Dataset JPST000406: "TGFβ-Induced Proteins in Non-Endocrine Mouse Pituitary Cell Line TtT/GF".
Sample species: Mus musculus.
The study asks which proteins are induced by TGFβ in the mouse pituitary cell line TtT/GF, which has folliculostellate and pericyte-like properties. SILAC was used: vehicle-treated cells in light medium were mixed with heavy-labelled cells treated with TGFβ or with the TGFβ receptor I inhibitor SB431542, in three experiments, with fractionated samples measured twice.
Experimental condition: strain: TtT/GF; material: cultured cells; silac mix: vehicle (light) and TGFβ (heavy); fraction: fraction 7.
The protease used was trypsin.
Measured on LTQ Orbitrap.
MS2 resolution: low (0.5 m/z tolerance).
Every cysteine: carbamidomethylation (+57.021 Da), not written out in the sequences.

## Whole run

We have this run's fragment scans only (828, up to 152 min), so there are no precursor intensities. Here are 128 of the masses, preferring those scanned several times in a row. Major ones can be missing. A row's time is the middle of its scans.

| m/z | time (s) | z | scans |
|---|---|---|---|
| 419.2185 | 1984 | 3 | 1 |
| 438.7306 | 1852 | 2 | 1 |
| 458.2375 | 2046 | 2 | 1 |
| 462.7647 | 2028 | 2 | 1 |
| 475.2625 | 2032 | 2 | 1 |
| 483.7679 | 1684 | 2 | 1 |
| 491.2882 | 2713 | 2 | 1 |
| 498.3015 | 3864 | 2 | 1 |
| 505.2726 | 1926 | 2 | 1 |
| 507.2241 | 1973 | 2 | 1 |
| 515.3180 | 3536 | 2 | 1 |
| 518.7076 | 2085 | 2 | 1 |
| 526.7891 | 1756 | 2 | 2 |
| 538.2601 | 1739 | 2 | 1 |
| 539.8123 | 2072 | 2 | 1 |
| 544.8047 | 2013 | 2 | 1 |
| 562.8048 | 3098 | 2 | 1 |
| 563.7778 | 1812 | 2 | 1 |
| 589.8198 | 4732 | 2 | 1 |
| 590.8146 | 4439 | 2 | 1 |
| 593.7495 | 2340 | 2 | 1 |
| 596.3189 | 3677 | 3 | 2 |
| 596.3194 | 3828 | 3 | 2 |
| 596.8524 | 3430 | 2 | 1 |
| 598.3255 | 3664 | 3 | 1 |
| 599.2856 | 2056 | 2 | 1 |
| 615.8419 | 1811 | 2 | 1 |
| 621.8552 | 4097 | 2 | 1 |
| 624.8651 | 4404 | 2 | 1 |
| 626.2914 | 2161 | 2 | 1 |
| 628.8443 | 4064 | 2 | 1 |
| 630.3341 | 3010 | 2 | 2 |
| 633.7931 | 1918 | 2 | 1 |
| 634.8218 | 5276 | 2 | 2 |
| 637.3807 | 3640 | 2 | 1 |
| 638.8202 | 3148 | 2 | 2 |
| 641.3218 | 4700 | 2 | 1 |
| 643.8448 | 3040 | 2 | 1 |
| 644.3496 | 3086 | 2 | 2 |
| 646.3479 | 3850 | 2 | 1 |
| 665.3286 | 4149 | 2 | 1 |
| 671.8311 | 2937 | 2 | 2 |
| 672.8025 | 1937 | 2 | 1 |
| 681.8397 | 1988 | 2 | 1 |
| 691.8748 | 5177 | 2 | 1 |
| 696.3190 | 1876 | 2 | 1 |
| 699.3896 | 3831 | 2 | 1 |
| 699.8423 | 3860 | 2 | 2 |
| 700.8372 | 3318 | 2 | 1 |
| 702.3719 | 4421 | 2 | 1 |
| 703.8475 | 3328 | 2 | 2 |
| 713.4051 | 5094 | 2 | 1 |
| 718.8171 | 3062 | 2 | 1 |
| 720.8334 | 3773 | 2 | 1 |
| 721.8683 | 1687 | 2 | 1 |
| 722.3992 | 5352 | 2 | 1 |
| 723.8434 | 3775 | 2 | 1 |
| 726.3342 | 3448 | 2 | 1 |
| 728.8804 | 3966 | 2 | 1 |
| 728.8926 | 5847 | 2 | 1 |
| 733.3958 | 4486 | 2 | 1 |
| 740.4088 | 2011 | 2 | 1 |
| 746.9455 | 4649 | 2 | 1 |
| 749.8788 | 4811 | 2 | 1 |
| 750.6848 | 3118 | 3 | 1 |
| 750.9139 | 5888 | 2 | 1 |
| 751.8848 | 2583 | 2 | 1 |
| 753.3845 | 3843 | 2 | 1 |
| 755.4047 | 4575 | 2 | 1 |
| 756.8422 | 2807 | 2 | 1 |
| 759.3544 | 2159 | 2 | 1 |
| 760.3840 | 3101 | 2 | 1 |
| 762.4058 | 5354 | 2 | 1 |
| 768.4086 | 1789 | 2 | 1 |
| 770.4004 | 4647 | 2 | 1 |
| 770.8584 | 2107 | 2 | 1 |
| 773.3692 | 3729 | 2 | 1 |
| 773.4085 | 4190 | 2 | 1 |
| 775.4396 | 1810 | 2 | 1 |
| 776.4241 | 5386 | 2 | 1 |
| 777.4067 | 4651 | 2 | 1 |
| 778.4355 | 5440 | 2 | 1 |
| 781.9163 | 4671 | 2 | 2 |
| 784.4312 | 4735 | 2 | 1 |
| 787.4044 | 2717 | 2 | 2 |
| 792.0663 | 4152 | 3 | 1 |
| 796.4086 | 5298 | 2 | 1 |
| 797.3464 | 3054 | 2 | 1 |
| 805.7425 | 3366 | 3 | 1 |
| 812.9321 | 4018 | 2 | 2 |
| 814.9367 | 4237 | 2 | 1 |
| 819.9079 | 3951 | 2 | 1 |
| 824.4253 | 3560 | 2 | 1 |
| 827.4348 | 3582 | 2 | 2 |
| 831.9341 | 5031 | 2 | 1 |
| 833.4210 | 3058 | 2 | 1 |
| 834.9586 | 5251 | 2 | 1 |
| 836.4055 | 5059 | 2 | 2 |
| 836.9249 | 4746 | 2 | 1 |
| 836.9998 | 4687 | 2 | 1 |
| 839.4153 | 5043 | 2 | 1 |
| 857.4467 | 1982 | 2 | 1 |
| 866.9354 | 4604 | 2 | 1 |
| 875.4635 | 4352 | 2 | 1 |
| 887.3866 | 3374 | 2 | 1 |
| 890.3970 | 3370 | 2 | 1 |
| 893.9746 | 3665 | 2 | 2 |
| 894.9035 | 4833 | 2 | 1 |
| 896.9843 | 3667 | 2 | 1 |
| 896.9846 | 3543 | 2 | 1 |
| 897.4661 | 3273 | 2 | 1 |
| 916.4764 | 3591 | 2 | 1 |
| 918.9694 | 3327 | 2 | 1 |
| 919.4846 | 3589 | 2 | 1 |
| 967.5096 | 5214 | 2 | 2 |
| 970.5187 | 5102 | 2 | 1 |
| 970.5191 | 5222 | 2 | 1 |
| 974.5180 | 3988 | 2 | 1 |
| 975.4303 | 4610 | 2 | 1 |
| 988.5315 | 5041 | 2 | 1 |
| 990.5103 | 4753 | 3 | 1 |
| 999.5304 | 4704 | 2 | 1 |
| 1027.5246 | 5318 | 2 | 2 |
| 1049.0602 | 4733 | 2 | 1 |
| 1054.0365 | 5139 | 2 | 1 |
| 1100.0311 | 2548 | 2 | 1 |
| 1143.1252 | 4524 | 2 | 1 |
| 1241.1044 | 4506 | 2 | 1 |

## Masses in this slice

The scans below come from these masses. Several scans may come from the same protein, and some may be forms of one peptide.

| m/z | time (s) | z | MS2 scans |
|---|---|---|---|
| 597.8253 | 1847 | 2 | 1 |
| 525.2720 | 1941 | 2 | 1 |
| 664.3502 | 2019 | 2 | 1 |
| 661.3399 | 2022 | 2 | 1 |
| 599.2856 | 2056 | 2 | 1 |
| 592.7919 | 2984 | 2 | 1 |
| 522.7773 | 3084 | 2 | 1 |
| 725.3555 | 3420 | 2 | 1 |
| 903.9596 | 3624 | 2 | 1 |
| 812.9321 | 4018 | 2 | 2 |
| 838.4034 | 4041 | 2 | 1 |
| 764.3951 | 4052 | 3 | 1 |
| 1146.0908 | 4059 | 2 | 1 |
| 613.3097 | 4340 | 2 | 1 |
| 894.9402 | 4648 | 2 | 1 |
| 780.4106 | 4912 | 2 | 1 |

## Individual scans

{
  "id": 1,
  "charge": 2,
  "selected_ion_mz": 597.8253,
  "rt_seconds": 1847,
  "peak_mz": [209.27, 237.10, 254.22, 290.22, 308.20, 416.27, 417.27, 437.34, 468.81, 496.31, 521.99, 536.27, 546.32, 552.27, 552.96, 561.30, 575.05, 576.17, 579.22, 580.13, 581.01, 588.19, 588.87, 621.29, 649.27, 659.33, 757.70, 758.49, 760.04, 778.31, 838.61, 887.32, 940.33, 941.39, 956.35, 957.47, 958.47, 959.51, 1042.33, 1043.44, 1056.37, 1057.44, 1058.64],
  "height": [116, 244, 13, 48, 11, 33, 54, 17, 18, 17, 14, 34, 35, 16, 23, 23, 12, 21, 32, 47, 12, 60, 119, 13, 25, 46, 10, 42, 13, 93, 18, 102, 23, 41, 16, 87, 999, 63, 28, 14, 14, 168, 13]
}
Labelled peaks: y3 at 417.27; y4 at 546.32; y5 at 659.33; y6 at 758.49; y7 at 887.32; y8 at 958.47; y9 at 1057.44; b2 at 237.10; b5 at 536.27; b6 at 649.27; b7 at 778.31; b9 at 1042.33; y8-H2O at 940.33; b3-H2O at 290.22; a2 at 209.27; p-H2O++ at 588.87; y8 isotope at 959.51; b9 isotope at 1043.44; y9 isotope at 1058.64
Call: HVAEVLEYTK(+6) - 99%
Protein: Eukaryotic translation initiation factor 2 subunit 1 (Eif2s1, Q6ZWX6)

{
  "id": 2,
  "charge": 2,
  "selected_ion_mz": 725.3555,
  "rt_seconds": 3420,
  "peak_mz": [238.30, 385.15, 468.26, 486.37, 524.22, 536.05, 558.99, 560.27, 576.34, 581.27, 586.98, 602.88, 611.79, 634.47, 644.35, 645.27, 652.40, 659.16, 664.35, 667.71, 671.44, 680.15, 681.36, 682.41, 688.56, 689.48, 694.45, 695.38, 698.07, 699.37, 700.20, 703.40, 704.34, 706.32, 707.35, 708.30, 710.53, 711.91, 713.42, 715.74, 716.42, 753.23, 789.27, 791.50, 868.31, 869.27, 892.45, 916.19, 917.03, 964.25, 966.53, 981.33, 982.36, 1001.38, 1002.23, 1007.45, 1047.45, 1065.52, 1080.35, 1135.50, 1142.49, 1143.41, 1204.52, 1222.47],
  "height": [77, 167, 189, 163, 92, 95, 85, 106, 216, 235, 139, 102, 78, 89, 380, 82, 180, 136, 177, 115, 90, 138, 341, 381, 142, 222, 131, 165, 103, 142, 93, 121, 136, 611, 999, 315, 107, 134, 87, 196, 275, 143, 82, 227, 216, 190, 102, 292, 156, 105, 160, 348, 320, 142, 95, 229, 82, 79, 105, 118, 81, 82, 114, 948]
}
Labelled peaks: y2 at 238.30; y3 at 385.15; y4 at 486.37; y6 at 644.35; y7 at 791.50; y8 at 892.45; y9 at 1007.45; y10 at 1135.50; y11 at 1222.47; y11++ at 611.79; b6 at 659.16; b9 at 964.25; b10 at 1065.52; y4-H2O at 468.26; y11-H2O at 1204.52; b7-NH3 at 789.27; b10-H2O at 1047.45; p-H2O++ at 716.42; y6 isotope at 645.27
Call: NISQDTFGTTFGR(+6) - 99%
Protein: Ribosome production factor 2 homolog (Rpf2, Q9JJ80)

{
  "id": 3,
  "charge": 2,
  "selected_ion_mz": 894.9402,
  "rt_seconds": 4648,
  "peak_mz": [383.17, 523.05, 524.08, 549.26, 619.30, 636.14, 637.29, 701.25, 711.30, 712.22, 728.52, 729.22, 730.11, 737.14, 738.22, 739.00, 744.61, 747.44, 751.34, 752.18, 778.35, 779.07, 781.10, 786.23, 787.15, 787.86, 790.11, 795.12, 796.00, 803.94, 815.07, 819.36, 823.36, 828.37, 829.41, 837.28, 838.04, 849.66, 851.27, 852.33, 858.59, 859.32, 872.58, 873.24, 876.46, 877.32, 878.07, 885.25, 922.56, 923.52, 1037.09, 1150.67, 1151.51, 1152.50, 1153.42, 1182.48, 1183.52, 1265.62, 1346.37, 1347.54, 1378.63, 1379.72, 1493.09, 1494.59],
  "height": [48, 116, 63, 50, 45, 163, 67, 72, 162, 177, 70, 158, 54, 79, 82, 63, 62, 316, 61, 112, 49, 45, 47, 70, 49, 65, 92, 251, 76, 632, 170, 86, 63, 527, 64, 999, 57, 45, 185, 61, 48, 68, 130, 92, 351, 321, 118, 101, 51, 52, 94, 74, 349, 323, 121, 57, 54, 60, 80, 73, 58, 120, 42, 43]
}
Labelled peaks: y10 at 1265.62; y12++ at 712.22; y14++ at 837.28; b12 at 1346.37; b6-H2O at 619.30; b12 isotope at 1347.54
Call: DSYSAICSTAQR(+6)VYR(+6) - 45%; else something unlisted - 55%
Protein: Nesprin-1 (Syne1, Q6ZWR6), if the peptide is right

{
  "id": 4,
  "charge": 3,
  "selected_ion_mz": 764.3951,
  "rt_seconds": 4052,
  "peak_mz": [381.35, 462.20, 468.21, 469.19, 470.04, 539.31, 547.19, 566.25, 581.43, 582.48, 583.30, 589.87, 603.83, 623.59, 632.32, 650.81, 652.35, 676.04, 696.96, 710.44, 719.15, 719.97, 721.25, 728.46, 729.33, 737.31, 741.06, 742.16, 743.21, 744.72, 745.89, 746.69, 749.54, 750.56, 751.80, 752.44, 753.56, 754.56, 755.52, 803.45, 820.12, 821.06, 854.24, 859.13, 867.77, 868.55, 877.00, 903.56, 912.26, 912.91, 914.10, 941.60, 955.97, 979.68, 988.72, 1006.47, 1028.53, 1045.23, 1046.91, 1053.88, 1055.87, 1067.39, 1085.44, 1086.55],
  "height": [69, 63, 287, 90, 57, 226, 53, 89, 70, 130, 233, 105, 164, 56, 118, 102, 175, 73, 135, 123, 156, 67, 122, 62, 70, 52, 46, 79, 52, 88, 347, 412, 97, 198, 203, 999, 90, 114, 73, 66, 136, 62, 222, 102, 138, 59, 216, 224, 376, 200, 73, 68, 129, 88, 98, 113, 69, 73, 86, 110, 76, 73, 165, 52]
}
Labelled peaks: y4 at 468.21; y5 at 539.31; y6 at 652.35; y10 at 1028.53; y11 at 1085.44; y16++ at 803.45; y19++ at 988.72; y20++ at 1053.88; b10++ at 547.19; b11++ at 603.83; b12++ at 632.32; b14++ at 719.15; b17++ at 877.00; b18++ at 912.26; b19++ at 955.97; b20++ at 1006.47; b21++ at 1055.87; b14-H2O++ at 710.44; b18-H2O++ at 903.56; b21-H2O++ at 1046.91; y17++ or b17-H2O++ at 867.77; y4 isotope at 469.19; y11 isotope at 1086.55
Call: LAMLQEHVGNLGSSSDLASTVR(+6) - 99%
Protein: Cytoskeleton-associated protein 4 (Ckap4, Q8BMK4)

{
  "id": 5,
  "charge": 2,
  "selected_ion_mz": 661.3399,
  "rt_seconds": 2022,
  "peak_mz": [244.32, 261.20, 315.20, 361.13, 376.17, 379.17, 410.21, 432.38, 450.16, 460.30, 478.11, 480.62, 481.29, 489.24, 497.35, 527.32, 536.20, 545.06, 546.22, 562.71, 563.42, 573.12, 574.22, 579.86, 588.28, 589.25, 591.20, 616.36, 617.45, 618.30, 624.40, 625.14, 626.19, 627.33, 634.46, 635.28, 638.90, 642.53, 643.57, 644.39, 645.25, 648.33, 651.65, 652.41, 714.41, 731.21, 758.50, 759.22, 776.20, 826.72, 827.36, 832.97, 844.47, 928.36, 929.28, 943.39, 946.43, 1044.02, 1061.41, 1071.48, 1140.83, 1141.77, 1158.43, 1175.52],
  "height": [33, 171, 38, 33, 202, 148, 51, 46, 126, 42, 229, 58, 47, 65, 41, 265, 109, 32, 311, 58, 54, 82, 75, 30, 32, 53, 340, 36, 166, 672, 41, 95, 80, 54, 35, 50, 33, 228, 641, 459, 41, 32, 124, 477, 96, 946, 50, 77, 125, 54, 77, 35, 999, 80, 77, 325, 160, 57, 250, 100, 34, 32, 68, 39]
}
Labelled peaks: y2 at 261.20; y3 at 376.17; y4 at 489.24; y5 at 546.22; y7 at 731.21; y8 at 844.47; y9 at 943.39; y10 at 1071.48; y10++ at 536.20; y11++ at 579.86; b3 at 379.17; b4 at 478.11; b5 at 591.20; b7 at 776.20; b9 at 946.43; b10 at 1061.41; b11 at 1175.52; y8-NH3 at 827.36; y10-H2O++ at 527.32; b3-H2O at 361.13; b5-H2O at 573.12; b7-NH3 at 759.22; b9-H2O at 928.36; a4 at 450.16; p-H2O++ at 652.41
Call: YSQVLANGLDNK - 99%
Protein: Small ribosomal subunit protein uS13 (Rps18, P62270)

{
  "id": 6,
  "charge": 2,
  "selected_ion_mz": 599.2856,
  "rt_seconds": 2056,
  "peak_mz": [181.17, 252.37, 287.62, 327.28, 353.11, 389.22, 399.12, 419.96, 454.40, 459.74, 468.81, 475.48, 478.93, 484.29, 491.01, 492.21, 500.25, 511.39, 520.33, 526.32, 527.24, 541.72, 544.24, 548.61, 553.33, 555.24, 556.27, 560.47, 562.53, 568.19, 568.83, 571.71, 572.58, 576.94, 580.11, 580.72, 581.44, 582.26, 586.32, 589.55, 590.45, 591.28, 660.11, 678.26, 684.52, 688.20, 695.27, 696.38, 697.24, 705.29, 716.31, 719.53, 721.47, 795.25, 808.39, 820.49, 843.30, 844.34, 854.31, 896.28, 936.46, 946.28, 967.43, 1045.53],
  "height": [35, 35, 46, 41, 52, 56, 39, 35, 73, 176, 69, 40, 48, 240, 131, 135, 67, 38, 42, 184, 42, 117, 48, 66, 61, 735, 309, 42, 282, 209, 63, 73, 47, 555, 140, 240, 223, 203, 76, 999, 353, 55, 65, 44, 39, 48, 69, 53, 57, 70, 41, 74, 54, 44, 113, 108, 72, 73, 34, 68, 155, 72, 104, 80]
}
Labelled peaks: y2 at 252.37; y3 at 389.22; y4 at 520.33; y6 at 719.53; y7 at 820.49; y8 at 967.43; y8++ at 484.29; y9++ at 541.72; b6 at 678.26; b9 at 1045.53
Call: DDFTQAMHVK(+6) - 99%
Protein: Leucine-rich PPR motif-containing protein, mitochondrial (Lrpprc, Q6PB66)

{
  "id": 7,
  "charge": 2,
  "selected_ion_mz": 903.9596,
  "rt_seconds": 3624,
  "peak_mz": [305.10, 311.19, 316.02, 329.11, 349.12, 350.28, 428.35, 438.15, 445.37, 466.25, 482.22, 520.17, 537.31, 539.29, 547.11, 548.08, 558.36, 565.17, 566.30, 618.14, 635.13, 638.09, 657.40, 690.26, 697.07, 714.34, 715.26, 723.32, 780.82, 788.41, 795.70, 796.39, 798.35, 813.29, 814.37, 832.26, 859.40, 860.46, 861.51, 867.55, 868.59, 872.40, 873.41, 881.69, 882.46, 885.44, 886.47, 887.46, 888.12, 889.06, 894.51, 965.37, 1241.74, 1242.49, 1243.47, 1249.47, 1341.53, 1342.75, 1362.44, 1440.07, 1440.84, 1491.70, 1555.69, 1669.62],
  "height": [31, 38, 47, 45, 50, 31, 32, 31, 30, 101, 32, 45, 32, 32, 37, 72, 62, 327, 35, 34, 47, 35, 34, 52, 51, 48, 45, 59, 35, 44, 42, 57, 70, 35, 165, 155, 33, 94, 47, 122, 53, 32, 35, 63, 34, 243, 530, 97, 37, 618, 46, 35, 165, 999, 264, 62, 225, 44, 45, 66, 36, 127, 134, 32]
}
Labelled peaks: y2 at 316.02; y4 at 558.36; y5 at 657.40; y6 at 714.34; y11 at 1242.49; y12 at 1341.53; y14 at 1555.69; y15 at 1669.62; b4 at 466.25; b5 at 565.17; b8 at 894.51; b9 at 965.37; b12 at 1249.47; b13 at 1362.44; b14 at 1491.70; b3-H2O at 349.12; b5-NH3 at 548.08; a4 at 438.15; a5 at 537.31; b5 isotope at 566.30; y11 isotope at 1243.47
Call: HNDVVPTMAQGVIEYK(+6) - 90%; else HNDVVPTMAQGVLEYK(+6) - 5%
I/L variants: identical fragment masses.
Protein: [Pyruvate dehydrogenase (acetyl-transferring)] kinase isozyme 3, mitochondrial (Pdk3, Q922H2) (or a close relative)

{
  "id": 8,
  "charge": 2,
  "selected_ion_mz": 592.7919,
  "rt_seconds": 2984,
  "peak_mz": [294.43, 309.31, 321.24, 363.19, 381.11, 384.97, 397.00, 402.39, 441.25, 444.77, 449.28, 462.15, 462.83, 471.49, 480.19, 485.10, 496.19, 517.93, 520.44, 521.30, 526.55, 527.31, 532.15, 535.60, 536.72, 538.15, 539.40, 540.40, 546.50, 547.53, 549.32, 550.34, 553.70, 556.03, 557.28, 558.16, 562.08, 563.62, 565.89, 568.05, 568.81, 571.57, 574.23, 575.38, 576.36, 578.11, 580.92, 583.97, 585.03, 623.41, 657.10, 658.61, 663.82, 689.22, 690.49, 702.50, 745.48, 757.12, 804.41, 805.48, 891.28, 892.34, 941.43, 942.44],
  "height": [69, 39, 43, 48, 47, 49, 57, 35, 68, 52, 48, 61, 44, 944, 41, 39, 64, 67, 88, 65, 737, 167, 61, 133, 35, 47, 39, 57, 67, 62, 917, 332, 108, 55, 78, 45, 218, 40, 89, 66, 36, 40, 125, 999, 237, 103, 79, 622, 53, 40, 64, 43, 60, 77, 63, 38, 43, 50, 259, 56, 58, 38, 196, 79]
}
Labelled peaks: y3 at 441.25; y6 at 804.41; y7 at 941.43; y7++ at 471.49; y8++ at 535.60; b3 at 381.11; b4 at 496.19; b7 at 891.28; b3-H2O at 363.19; p-H2O++ at 583.97; y6 isotope at 805.48; b7 isotope at 892.34; y7 isotope at 942.44
Call: DQHDTFFLR(+6) - 98%
Protein: Phenylalanine--tRNA ligase alpha subunit (Farsa, Q8C0C7)

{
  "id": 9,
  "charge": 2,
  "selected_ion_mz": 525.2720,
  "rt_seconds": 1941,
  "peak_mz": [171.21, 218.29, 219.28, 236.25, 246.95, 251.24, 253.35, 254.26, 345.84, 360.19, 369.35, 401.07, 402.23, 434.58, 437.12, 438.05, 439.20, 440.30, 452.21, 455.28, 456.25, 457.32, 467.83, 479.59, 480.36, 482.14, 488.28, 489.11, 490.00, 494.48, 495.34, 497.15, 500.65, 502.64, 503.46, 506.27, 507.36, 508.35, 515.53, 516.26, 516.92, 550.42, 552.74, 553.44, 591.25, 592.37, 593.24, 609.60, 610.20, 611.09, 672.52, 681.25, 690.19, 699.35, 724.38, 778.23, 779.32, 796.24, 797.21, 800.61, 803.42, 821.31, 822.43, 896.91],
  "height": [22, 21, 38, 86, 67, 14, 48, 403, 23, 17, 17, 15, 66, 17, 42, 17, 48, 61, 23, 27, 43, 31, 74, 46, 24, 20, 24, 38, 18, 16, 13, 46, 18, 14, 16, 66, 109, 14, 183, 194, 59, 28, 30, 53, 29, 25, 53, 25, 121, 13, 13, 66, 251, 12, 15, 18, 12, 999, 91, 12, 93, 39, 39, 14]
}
Labelled peaks: y2 at 254.26; y6 at 690.19; y7 at 803.42; y7++ at 402.23; y8++ at 467.83; b2 at 246.95; b4 at 497.15; b5 at 610.20; b6 at 681.25; b7 at 796.24; y2-H2O at 236.25; p-H2O++ at 516.26; b5 isotope at 611.09; b7 isotope at 797.21
Call: DMIHIADTK(+6) - 99%
Protein: Eukaryotic translation initiation factor 3 subunit L (Eif3l, Q8QZY1)

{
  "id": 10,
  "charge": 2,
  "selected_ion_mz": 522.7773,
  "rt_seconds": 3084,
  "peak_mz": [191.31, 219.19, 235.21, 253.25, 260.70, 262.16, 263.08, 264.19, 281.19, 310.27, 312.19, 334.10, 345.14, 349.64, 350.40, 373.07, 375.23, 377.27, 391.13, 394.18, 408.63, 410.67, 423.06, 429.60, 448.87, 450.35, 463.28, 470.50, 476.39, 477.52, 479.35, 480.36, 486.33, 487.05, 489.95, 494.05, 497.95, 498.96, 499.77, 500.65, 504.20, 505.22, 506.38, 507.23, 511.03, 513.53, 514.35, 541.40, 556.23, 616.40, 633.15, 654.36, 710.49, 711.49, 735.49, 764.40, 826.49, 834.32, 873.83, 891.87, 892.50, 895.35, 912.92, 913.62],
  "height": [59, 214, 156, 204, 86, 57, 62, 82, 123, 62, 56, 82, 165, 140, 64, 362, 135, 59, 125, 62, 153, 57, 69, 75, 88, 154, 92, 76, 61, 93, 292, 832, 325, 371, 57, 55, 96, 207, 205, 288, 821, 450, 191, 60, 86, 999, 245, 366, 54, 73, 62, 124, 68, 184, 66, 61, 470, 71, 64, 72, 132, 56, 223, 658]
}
Labelled peaks: y2 at 281.19; y3 at 394.18; y4 at 541.40; y5 at 654.36; y6 at 711.49; y7 at 826.49; y8 at 913.62; b2 at 219.19; b3 at 334.10; b4 at 391.13; b5 at 504.20; b7 at 764.40; b8 at 892.50; y2-NH3 at 264.19; y3-NH3 at 377.27; b4-H2O at 373.07; b5-H2O at 486.33; p-H2O++ at 513.53
Call: MSDGLFLQK(+6) - 99%
Protein: Isocitrate dehydrogenase [NAD] subunit alpha, mitochondrial (Idh3a, Q9D6R2)

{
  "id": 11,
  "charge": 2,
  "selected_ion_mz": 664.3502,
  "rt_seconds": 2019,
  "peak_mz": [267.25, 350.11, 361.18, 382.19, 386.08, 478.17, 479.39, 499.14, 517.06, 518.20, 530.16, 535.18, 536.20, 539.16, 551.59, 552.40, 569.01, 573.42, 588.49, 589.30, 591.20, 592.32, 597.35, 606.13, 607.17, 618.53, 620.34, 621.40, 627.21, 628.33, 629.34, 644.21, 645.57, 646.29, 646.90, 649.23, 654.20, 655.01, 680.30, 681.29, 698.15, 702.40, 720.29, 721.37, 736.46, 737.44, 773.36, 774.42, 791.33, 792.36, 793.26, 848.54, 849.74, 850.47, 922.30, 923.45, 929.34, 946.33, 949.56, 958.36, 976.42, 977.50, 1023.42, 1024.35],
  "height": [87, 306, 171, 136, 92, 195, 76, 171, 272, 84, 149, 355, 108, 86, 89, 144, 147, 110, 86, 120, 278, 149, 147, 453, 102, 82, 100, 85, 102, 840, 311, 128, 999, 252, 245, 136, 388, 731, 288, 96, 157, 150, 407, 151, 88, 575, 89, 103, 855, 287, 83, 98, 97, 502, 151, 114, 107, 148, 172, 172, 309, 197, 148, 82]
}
Compared with scan 5, the neutral mass is about 6.02 Da heavier. Shared peaks include scan 5's b4, b5 and b9. Shifted by that mass: scan 5's y2 to 267.25, y3 to 382.19, y5 to 552.40, y7 to 737.44, y8 to 850.47.
Labelled peaks: y2 at 267.25; y3 at 382.19; y5 at 552.40; y7 at 737.44; y8 at 850.47; y9 at 949.56; b4 at 478.17; b5 at 591.20; b9 at 946.33; b3-H2O at 361.18; b5-H2O at 573.42; p-H2O++ at 655.01
Call: YSQVLANGLDNK(+6) - 99%
Protein: Small ribosomal subunit protein uS13 (Rps18, P62270)

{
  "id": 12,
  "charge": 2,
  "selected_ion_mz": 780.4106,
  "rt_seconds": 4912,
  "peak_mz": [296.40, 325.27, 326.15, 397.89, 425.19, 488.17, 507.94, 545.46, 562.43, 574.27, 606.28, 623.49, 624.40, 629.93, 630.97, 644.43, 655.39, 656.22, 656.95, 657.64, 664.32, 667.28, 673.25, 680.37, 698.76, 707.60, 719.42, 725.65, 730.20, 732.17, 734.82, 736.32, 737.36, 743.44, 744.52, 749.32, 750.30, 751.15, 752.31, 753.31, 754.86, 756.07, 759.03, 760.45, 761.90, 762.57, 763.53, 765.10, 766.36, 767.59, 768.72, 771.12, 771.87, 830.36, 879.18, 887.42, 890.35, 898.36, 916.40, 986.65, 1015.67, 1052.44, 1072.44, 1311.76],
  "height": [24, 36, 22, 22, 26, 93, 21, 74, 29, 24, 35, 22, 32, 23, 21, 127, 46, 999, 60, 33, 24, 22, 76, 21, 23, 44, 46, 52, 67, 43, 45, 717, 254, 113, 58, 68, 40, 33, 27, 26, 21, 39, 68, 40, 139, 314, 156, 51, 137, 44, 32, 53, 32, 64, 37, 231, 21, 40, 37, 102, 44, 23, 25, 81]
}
Labelled peaks: y3 at 325.27; y4 at 488.17; y5 at 545.46; y6 at 644.43; y7 at 743.44; y8 at 830.36; y9 at 887.42; y10 at 986.65; y13 at 1311.76; y13++ at 656.22; b5 at 574.27; b6 at 673.25; b9 at 916.40; b10 at 1015.67; b11 at 1072.44; b6-H2O at 655.39; b9-H2O at 898.36; y7 isotope at 744.52
Call: TFPLDVGSVVGYSGR(+6) - 99%
Protein: Prolyl endopeptidase (Prep, Q9QUR6)

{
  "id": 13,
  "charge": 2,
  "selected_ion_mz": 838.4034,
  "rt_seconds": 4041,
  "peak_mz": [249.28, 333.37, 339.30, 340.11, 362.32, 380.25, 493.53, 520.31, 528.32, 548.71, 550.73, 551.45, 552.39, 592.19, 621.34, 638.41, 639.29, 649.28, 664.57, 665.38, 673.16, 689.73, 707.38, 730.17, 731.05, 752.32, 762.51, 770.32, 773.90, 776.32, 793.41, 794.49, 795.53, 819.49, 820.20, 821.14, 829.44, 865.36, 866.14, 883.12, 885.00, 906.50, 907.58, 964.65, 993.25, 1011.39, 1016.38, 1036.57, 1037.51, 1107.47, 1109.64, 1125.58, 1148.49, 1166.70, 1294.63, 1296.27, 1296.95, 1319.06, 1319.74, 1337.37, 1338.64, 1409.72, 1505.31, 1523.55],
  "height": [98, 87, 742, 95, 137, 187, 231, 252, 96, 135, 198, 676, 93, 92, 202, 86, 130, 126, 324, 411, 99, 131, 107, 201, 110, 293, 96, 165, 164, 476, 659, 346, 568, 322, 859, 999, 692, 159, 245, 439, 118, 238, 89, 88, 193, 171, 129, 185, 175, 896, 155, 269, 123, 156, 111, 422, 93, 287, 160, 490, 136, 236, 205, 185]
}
Labelled peaks: y2 at 339.30; y4 at 551.45; y5 at 665.38; y6 at 793.41; y7 at 906.50; y11 at 1409.72; y12++ at 773.90; b3 at 380.25; b5 at 639.29; b6 at 770.32; b8 at 1011.39; b9 at 1125.58; b11 at 1337.37; b12 at 1523.55; b12++ at 762.51; y9-NH3 at 1148.49; b2-H2O at 249.28; b3-H2O at 362.32; b5-H2O at 621.34; b6-H2O at 752.32; b7-H2O at 865.36; b9-H2O at 1107.47; b11-H2O at 1319.74; p-H2O++ at 829.44; y4 isotope at 552.39; y6 isotope at 794.49; y7 isotope at 907.58
Call: EHIMQMLQNPDWK(+6) - 99%
Protein: Importin-5 (Ipo5, Q8BKC5)

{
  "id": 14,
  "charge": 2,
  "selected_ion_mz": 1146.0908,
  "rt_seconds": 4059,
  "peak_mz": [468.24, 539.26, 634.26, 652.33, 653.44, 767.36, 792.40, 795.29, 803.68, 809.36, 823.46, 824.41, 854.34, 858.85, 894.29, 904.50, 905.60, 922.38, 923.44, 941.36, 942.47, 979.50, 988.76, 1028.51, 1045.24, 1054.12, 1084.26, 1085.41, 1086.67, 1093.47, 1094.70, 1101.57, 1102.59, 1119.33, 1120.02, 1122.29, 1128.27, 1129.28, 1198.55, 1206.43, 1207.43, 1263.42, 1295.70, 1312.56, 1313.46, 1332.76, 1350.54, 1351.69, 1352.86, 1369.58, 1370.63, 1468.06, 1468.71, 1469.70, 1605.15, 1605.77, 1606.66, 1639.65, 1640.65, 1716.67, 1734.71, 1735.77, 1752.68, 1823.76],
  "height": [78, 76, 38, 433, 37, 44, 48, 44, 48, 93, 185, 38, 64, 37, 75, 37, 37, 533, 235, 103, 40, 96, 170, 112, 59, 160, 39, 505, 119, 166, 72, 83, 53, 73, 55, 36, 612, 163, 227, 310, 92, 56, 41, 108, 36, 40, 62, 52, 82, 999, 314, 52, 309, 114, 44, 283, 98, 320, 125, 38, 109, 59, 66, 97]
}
The same neutral mass as scan 4, at another charge and at about the same time. Shared peaks include scan 4's y4, y6, y10, y11, y19++ and y20++.
Labelled peaks: y4 at 468.24; y6 at 652.33; y7 at 767.36; y8 at 854.34; y9 at 941.36; y10 at 1028.51; y11 at 1085.41; y12 at 1198.55; y13 at 1312.56; y14 at 1369.58; y15 at 1468.71; y16 at 1605.77; y19++ at 988.76; y20++ at 1054.12; b7 at 823.46; b8 at 922.38; b9 at 979.50; b10 at 1093.47; b11 at 1206.43; b12 at 1263.42; b13 at 1350.54; b16 at 1639.65; b17 at 1752.68; b18 at 1823.76; y6-H2O at 634.26; y13-NH3 at 1295.70; y17-H2O++ at 858.85; b8-H2O at 904.50; a7 at 795.29; a8 at 894.29; y17 or b17-H2O at 1734.71; y6 isotope at 653.44; b7 isotope at 824.41; y9 isotope at 942.47; b11 isotope at 1207.43; y13 isotope at 1313.46; y14 isotope at 1370.63; y15 isotope at 1469.70; y16 isotope at 1606.66; b16 isotope at 1640.65
Call: LAMLQEHVGNLGSSSDLASTVR(+6) - 99%
Protein: Cytoskeleton-associated protein 4 (Ckap4, Q8BMK4)

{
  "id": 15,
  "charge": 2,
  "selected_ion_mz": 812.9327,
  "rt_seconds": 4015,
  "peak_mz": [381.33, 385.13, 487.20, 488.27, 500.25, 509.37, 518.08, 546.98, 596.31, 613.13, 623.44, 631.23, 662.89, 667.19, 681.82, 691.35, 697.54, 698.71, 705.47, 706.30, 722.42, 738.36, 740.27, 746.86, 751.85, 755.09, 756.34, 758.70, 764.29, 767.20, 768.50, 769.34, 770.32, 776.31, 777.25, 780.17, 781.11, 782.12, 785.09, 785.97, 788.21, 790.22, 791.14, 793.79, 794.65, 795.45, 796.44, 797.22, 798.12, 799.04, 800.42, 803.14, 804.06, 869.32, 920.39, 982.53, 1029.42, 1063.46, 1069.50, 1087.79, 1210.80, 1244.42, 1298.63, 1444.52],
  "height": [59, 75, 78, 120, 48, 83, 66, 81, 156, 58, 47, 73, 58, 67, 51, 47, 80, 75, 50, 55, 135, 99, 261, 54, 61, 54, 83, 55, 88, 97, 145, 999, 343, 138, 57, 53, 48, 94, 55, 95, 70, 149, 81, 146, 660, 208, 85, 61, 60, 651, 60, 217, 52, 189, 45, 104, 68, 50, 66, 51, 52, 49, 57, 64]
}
Labelled peaks: y3 at 381.33; y4 at 509.37; y5 at 596.31; y6 at 667.19; y7 at 782.12; y8 at 869.32; y9 at 982.53; y12 at 1298.63; y13++ at 706.30; b7 at 756.34; b10 at 1029.42; b12 at 1244.42; b14 at 1444.52; y7-H2O at 764.29; y10-H2O++ at 546.98; y13-H2O++ at 697.54; b7-H2O at 738.36; a5 at 487.20
Call: NVLSTQLSDASQSLR(+6) - 99%
Protein: Golgb1 protein (Golgb1, B2RWW2)

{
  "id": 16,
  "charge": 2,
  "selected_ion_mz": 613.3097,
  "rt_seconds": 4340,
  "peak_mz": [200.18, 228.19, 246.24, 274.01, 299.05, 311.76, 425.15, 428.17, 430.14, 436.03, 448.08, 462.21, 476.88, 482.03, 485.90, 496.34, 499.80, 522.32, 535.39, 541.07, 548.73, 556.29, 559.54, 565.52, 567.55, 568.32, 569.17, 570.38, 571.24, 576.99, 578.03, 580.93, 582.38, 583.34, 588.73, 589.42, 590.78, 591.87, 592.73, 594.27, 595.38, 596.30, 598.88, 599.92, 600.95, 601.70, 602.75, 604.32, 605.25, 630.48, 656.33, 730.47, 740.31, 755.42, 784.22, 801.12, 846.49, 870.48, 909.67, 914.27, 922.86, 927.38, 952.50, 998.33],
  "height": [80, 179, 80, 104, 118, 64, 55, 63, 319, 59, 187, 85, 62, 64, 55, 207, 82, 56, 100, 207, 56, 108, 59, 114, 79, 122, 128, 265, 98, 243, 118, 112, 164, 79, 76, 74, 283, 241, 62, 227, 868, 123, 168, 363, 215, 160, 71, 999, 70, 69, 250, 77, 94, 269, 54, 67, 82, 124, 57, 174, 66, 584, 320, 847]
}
Labelled peaks: y3 at 425.15; y4 at 496.34; y5 at 656.33; y6 at 755.42; y7 at 870.48; y8 at 927.38; y9 at 998.33; y9++ at 499.80; y10++ at 556.29; b2 at 228.19; b3 at 299.05; b6 at 570.38; b7 at 730.47; a2 at 200.18; p-H2O++ at 604.32; b6 isotope at 571.24
Call: NLAGDVCAIMR(+6) - 99%
Protein: SWI/SNF complex subunit SMARCC2 (Smarcc2, Q6PDG5)

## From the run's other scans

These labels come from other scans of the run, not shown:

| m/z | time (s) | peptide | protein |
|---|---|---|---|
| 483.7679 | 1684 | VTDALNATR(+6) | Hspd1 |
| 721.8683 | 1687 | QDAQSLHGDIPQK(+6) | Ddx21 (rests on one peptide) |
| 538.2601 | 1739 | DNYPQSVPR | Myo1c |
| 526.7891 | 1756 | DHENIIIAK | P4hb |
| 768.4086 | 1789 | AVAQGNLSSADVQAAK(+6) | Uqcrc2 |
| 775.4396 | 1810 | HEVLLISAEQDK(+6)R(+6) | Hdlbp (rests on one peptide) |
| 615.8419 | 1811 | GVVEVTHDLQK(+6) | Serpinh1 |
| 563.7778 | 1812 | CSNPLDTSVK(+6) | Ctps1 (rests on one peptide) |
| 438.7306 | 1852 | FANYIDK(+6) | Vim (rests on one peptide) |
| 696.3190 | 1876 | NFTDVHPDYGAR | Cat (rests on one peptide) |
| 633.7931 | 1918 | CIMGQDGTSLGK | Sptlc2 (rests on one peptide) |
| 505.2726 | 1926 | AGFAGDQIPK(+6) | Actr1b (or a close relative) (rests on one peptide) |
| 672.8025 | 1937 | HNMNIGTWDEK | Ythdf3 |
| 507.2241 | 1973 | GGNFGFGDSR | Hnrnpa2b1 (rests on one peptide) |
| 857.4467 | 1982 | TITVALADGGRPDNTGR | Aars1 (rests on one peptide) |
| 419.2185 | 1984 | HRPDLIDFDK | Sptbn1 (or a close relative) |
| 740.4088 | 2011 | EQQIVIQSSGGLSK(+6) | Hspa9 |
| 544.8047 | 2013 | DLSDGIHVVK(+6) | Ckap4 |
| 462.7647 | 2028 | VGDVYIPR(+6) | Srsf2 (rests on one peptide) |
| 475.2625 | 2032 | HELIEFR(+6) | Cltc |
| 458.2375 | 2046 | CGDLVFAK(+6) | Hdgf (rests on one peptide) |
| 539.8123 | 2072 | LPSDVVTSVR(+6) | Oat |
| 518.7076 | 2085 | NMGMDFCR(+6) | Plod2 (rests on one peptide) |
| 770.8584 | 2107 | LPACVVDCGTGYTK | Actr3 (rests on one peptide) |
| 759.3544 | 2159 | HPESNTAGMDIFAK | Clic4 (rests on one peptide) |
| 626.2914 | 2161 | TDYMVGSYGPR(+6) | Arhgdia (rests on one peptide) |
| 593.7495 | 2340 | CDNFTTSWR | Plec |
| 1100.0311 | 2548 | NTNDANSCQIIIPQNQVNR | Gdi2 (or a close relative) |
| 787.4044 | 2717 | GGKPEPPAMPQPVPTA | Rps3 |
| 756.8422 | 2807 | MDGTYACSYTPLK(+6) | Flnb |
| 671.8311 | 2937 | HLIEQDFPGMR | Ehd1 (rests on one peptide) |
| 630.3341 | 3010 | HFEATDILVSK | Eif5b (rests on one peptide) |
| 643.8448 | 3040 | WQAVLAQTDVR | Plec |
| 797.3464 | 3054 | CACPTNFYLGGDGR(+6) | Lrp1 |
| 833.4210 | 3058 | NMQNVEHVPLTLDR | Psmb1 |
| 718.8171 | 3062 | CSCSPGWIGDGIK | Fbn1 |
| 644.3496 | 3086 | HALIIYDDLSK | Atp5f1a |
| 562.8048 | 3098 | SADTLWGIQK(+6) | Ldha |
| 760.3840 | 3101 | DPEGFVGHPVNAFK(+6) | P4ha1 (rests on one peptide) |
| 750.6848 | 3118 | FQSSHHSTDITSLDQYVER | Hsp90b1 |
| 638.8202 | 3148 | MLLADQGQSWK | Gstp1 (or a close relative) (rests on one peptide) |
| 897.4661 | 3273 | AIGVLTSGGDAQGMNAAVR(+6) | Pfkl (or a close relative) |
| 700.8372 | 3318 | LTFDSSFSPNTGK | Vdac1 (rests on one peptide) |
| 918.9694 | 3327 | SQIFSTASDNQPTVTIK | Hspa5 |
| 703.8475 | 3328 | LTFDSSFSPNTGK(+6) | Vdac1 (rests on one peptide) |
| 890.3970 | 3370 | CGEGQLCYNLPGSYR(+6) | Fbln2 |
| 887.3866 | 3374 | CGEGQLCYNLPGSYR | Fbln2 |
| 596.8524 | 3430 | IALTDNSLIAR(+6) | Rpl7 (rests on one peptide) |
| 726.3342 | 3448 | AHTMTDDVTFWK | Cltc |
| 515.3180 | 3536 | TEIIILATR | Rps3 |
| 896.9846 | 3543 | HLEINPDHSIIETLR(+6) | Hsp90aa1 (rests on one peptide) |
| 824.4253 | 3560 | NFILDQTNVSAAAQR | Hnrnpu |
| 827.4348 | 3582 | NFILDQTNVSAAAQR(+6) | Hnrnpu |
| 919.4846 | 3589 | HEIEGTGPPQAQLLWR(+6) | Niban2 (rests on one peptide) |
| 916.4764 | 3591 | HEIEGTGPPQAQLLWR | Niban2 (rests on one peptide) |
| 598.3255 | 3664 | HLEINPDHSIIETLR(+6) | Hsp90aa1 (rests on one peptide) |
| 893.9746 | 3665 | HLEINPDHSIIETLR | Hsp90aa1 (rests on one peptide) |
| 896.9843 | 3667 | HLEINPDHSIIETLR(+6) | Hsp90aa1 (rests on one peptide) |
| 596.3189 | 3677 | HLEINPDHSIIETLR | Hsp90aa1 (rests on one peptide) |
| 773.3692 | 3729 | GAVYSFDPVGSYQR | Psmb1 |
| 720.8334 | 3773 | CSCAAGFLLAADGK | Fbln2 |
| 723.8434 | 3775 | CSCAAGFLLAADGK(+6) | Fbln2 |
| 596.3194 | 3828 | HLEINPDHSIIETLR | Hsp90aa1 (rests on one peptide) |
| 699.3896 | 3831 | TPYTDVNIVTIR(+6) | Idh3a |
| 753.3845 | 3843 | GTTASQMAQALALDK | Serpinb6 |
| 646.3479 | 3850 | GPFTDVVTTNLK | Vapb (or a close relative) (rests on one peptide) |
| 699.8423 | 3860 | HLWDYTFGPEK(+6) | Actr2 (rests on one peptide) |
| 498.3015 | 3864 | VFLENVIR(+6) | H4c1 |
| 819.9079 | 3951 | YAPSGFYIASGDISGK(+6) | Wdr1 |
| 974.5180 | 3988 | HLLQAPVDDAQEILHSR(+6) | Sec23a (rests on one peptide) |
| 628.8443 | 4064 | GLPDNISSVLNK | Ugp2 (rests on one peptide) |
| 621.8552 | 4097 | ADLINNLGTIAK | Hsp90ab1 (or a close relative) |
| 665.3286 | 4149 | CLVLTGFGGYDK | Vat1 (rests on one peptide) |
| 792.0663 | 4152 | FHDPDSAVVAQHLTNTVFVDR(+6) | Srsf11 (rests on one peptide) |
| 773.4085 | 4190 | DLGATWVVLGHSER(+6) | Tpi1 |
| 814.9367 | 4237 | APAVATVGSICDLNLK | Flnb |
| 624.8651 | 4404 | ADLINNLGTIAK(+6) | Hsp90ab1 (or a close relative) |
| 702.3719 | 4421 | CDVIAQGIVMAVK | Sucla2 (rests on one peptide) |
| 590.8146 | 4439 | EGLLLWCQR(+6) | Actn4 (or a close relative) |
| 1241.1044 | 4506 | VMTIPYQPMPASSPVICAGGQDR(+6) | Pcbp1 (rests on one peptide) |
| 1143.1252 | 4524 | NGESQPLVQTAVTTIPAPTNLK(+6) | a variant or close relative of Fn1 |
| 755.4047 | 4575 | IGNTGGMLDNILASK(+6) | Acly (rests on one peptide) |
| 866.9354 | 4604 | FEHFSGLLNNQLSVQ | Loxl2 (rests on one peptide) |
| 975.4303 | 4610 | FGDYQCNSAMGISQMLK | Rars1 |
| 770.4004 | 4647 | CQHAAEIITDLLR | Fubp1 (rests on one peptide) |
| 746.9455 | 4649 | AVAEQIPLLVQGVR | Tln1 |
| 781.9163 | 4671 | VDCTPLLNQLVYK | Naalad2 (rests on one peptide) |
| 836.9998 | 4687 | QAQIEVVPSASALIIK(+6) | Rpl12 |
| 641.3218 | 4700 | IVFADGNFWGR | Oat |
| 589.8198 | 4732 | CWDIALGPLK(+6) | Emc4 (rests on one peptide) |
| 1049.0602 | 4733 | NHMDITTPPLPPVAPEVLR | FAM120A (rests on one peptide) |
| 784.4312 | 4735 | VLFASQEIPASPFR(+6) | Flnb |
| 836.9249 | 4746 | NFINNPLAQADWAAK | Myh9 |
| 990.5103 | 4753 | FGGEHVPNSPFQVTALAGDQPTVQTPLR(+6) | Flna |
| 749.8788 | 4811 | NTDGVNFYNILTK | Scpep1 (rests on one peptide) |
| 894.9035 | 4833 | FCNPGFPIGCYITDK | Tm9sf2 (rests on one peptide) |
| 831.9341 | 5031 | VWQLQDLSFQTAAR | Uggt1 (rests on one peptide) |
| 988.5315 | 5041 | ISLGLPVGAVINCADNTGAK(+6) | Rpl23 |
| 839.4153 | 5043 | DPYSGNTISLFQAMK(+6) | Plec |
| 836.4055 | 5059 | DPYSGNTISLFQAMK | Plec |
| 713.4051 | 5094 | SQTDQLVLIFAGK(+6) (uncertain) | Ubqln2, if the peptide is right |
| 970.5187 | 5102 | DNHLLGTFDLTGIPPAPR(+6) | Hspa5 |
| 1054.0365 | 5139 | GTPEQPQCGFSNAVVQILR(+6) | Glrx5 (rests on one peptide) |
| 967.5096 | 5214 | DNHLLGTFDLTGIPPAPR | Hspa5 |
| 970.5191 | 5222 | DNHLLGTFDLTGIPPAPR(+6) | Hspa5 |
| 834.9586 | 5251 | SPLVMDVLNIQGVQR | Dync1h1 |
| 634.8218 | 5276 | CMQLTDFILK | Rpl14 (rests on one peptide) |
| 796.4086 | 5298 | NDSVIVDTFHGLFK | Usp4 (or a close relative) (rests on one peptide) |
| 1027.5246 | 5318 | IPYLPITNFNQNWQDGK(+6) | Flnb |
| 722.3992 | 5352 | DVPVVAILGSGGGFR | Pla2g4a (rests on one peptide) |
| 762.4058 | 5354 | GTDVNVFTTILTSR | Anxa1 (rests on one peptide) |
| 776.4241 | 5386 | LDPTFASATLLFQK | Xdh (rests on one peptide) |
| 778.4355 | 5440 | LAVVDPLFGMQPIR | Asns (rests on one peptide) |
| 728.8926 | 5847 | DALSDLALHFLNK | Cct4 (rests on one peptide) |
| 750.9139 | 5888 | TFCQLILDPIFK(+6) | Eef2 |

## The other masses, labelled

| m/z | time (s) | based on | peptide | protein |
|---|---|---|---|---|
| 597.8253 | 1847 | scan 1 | HVAEVLEYTK(+6) | Eif2s1 |
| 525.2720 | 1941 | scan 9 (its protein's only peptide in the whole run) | DMIHIADTK(+6) | Eif3l (rests on one peptide) |
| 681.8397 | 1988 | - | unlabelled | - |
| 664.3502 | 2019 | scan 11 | YSQVLANGLDNK(+6) | Rps18 |
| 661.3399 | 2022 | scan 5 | YSQVLANGLDNK | Rps18 |
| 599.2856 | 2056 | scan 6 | DDFTQAMHVK(+6) | Lrpprc |
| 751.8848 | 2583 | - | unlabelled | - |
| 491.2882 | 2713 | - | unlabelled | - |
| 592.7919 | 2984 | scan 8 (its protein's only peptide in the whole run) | DQHDTFFLR(+6) | Farsa (rests on one peptide) |
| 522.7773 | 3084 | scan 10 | MSDGLFLQK(+6) | Idh3a |
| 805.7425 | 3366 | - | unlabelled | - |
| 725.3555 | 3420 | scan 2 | NISQDTFGTTFGR(+6) | Rpf2 |
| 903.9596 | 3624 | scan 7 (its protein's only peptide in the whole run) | HNDVVPTMAQGVIEYK(+6) | Pdk3 (or a close relative) (rests on one peptide) |
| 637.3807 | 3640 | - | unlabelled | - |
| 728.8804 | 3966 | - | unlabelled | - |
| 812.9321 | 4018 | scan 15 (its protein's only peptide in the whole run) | NVLSTQLSDASQSLR(+6) | Golgb1 (rests on one peptide) |
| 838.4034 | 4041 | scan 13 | EHIMQMLQNPDWK(+6) | Ipo5 |
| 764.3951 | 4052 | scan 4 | LAMLQEHVGNLGSSSDLASTVR(+6) | Ckap4 |
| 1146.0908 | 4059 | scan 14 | LAMLQEHVGNLGSSSDLASTVR(+6) | Ckap4 |
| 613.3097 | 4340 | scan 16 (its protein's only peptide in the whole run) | NLAGDVCAIMR(+6) | Smarcc2 (rests on one peptide) |
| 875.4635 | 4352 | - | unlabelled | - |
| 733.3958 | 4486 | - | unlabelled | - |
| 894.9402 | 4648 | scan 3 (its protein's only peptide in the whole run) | DSYSAICSTAQR(+6)VYR(+6) (only a guess) | Syne1, if the peptide is right (rests on one peptide) |
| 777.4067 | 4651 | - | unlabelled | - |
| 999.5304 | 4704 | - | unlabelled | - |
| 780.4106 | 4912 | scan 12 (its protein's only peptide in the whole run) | TFPLDVGSVVGYSGR(+6) | Prep (rests on one peptide) |
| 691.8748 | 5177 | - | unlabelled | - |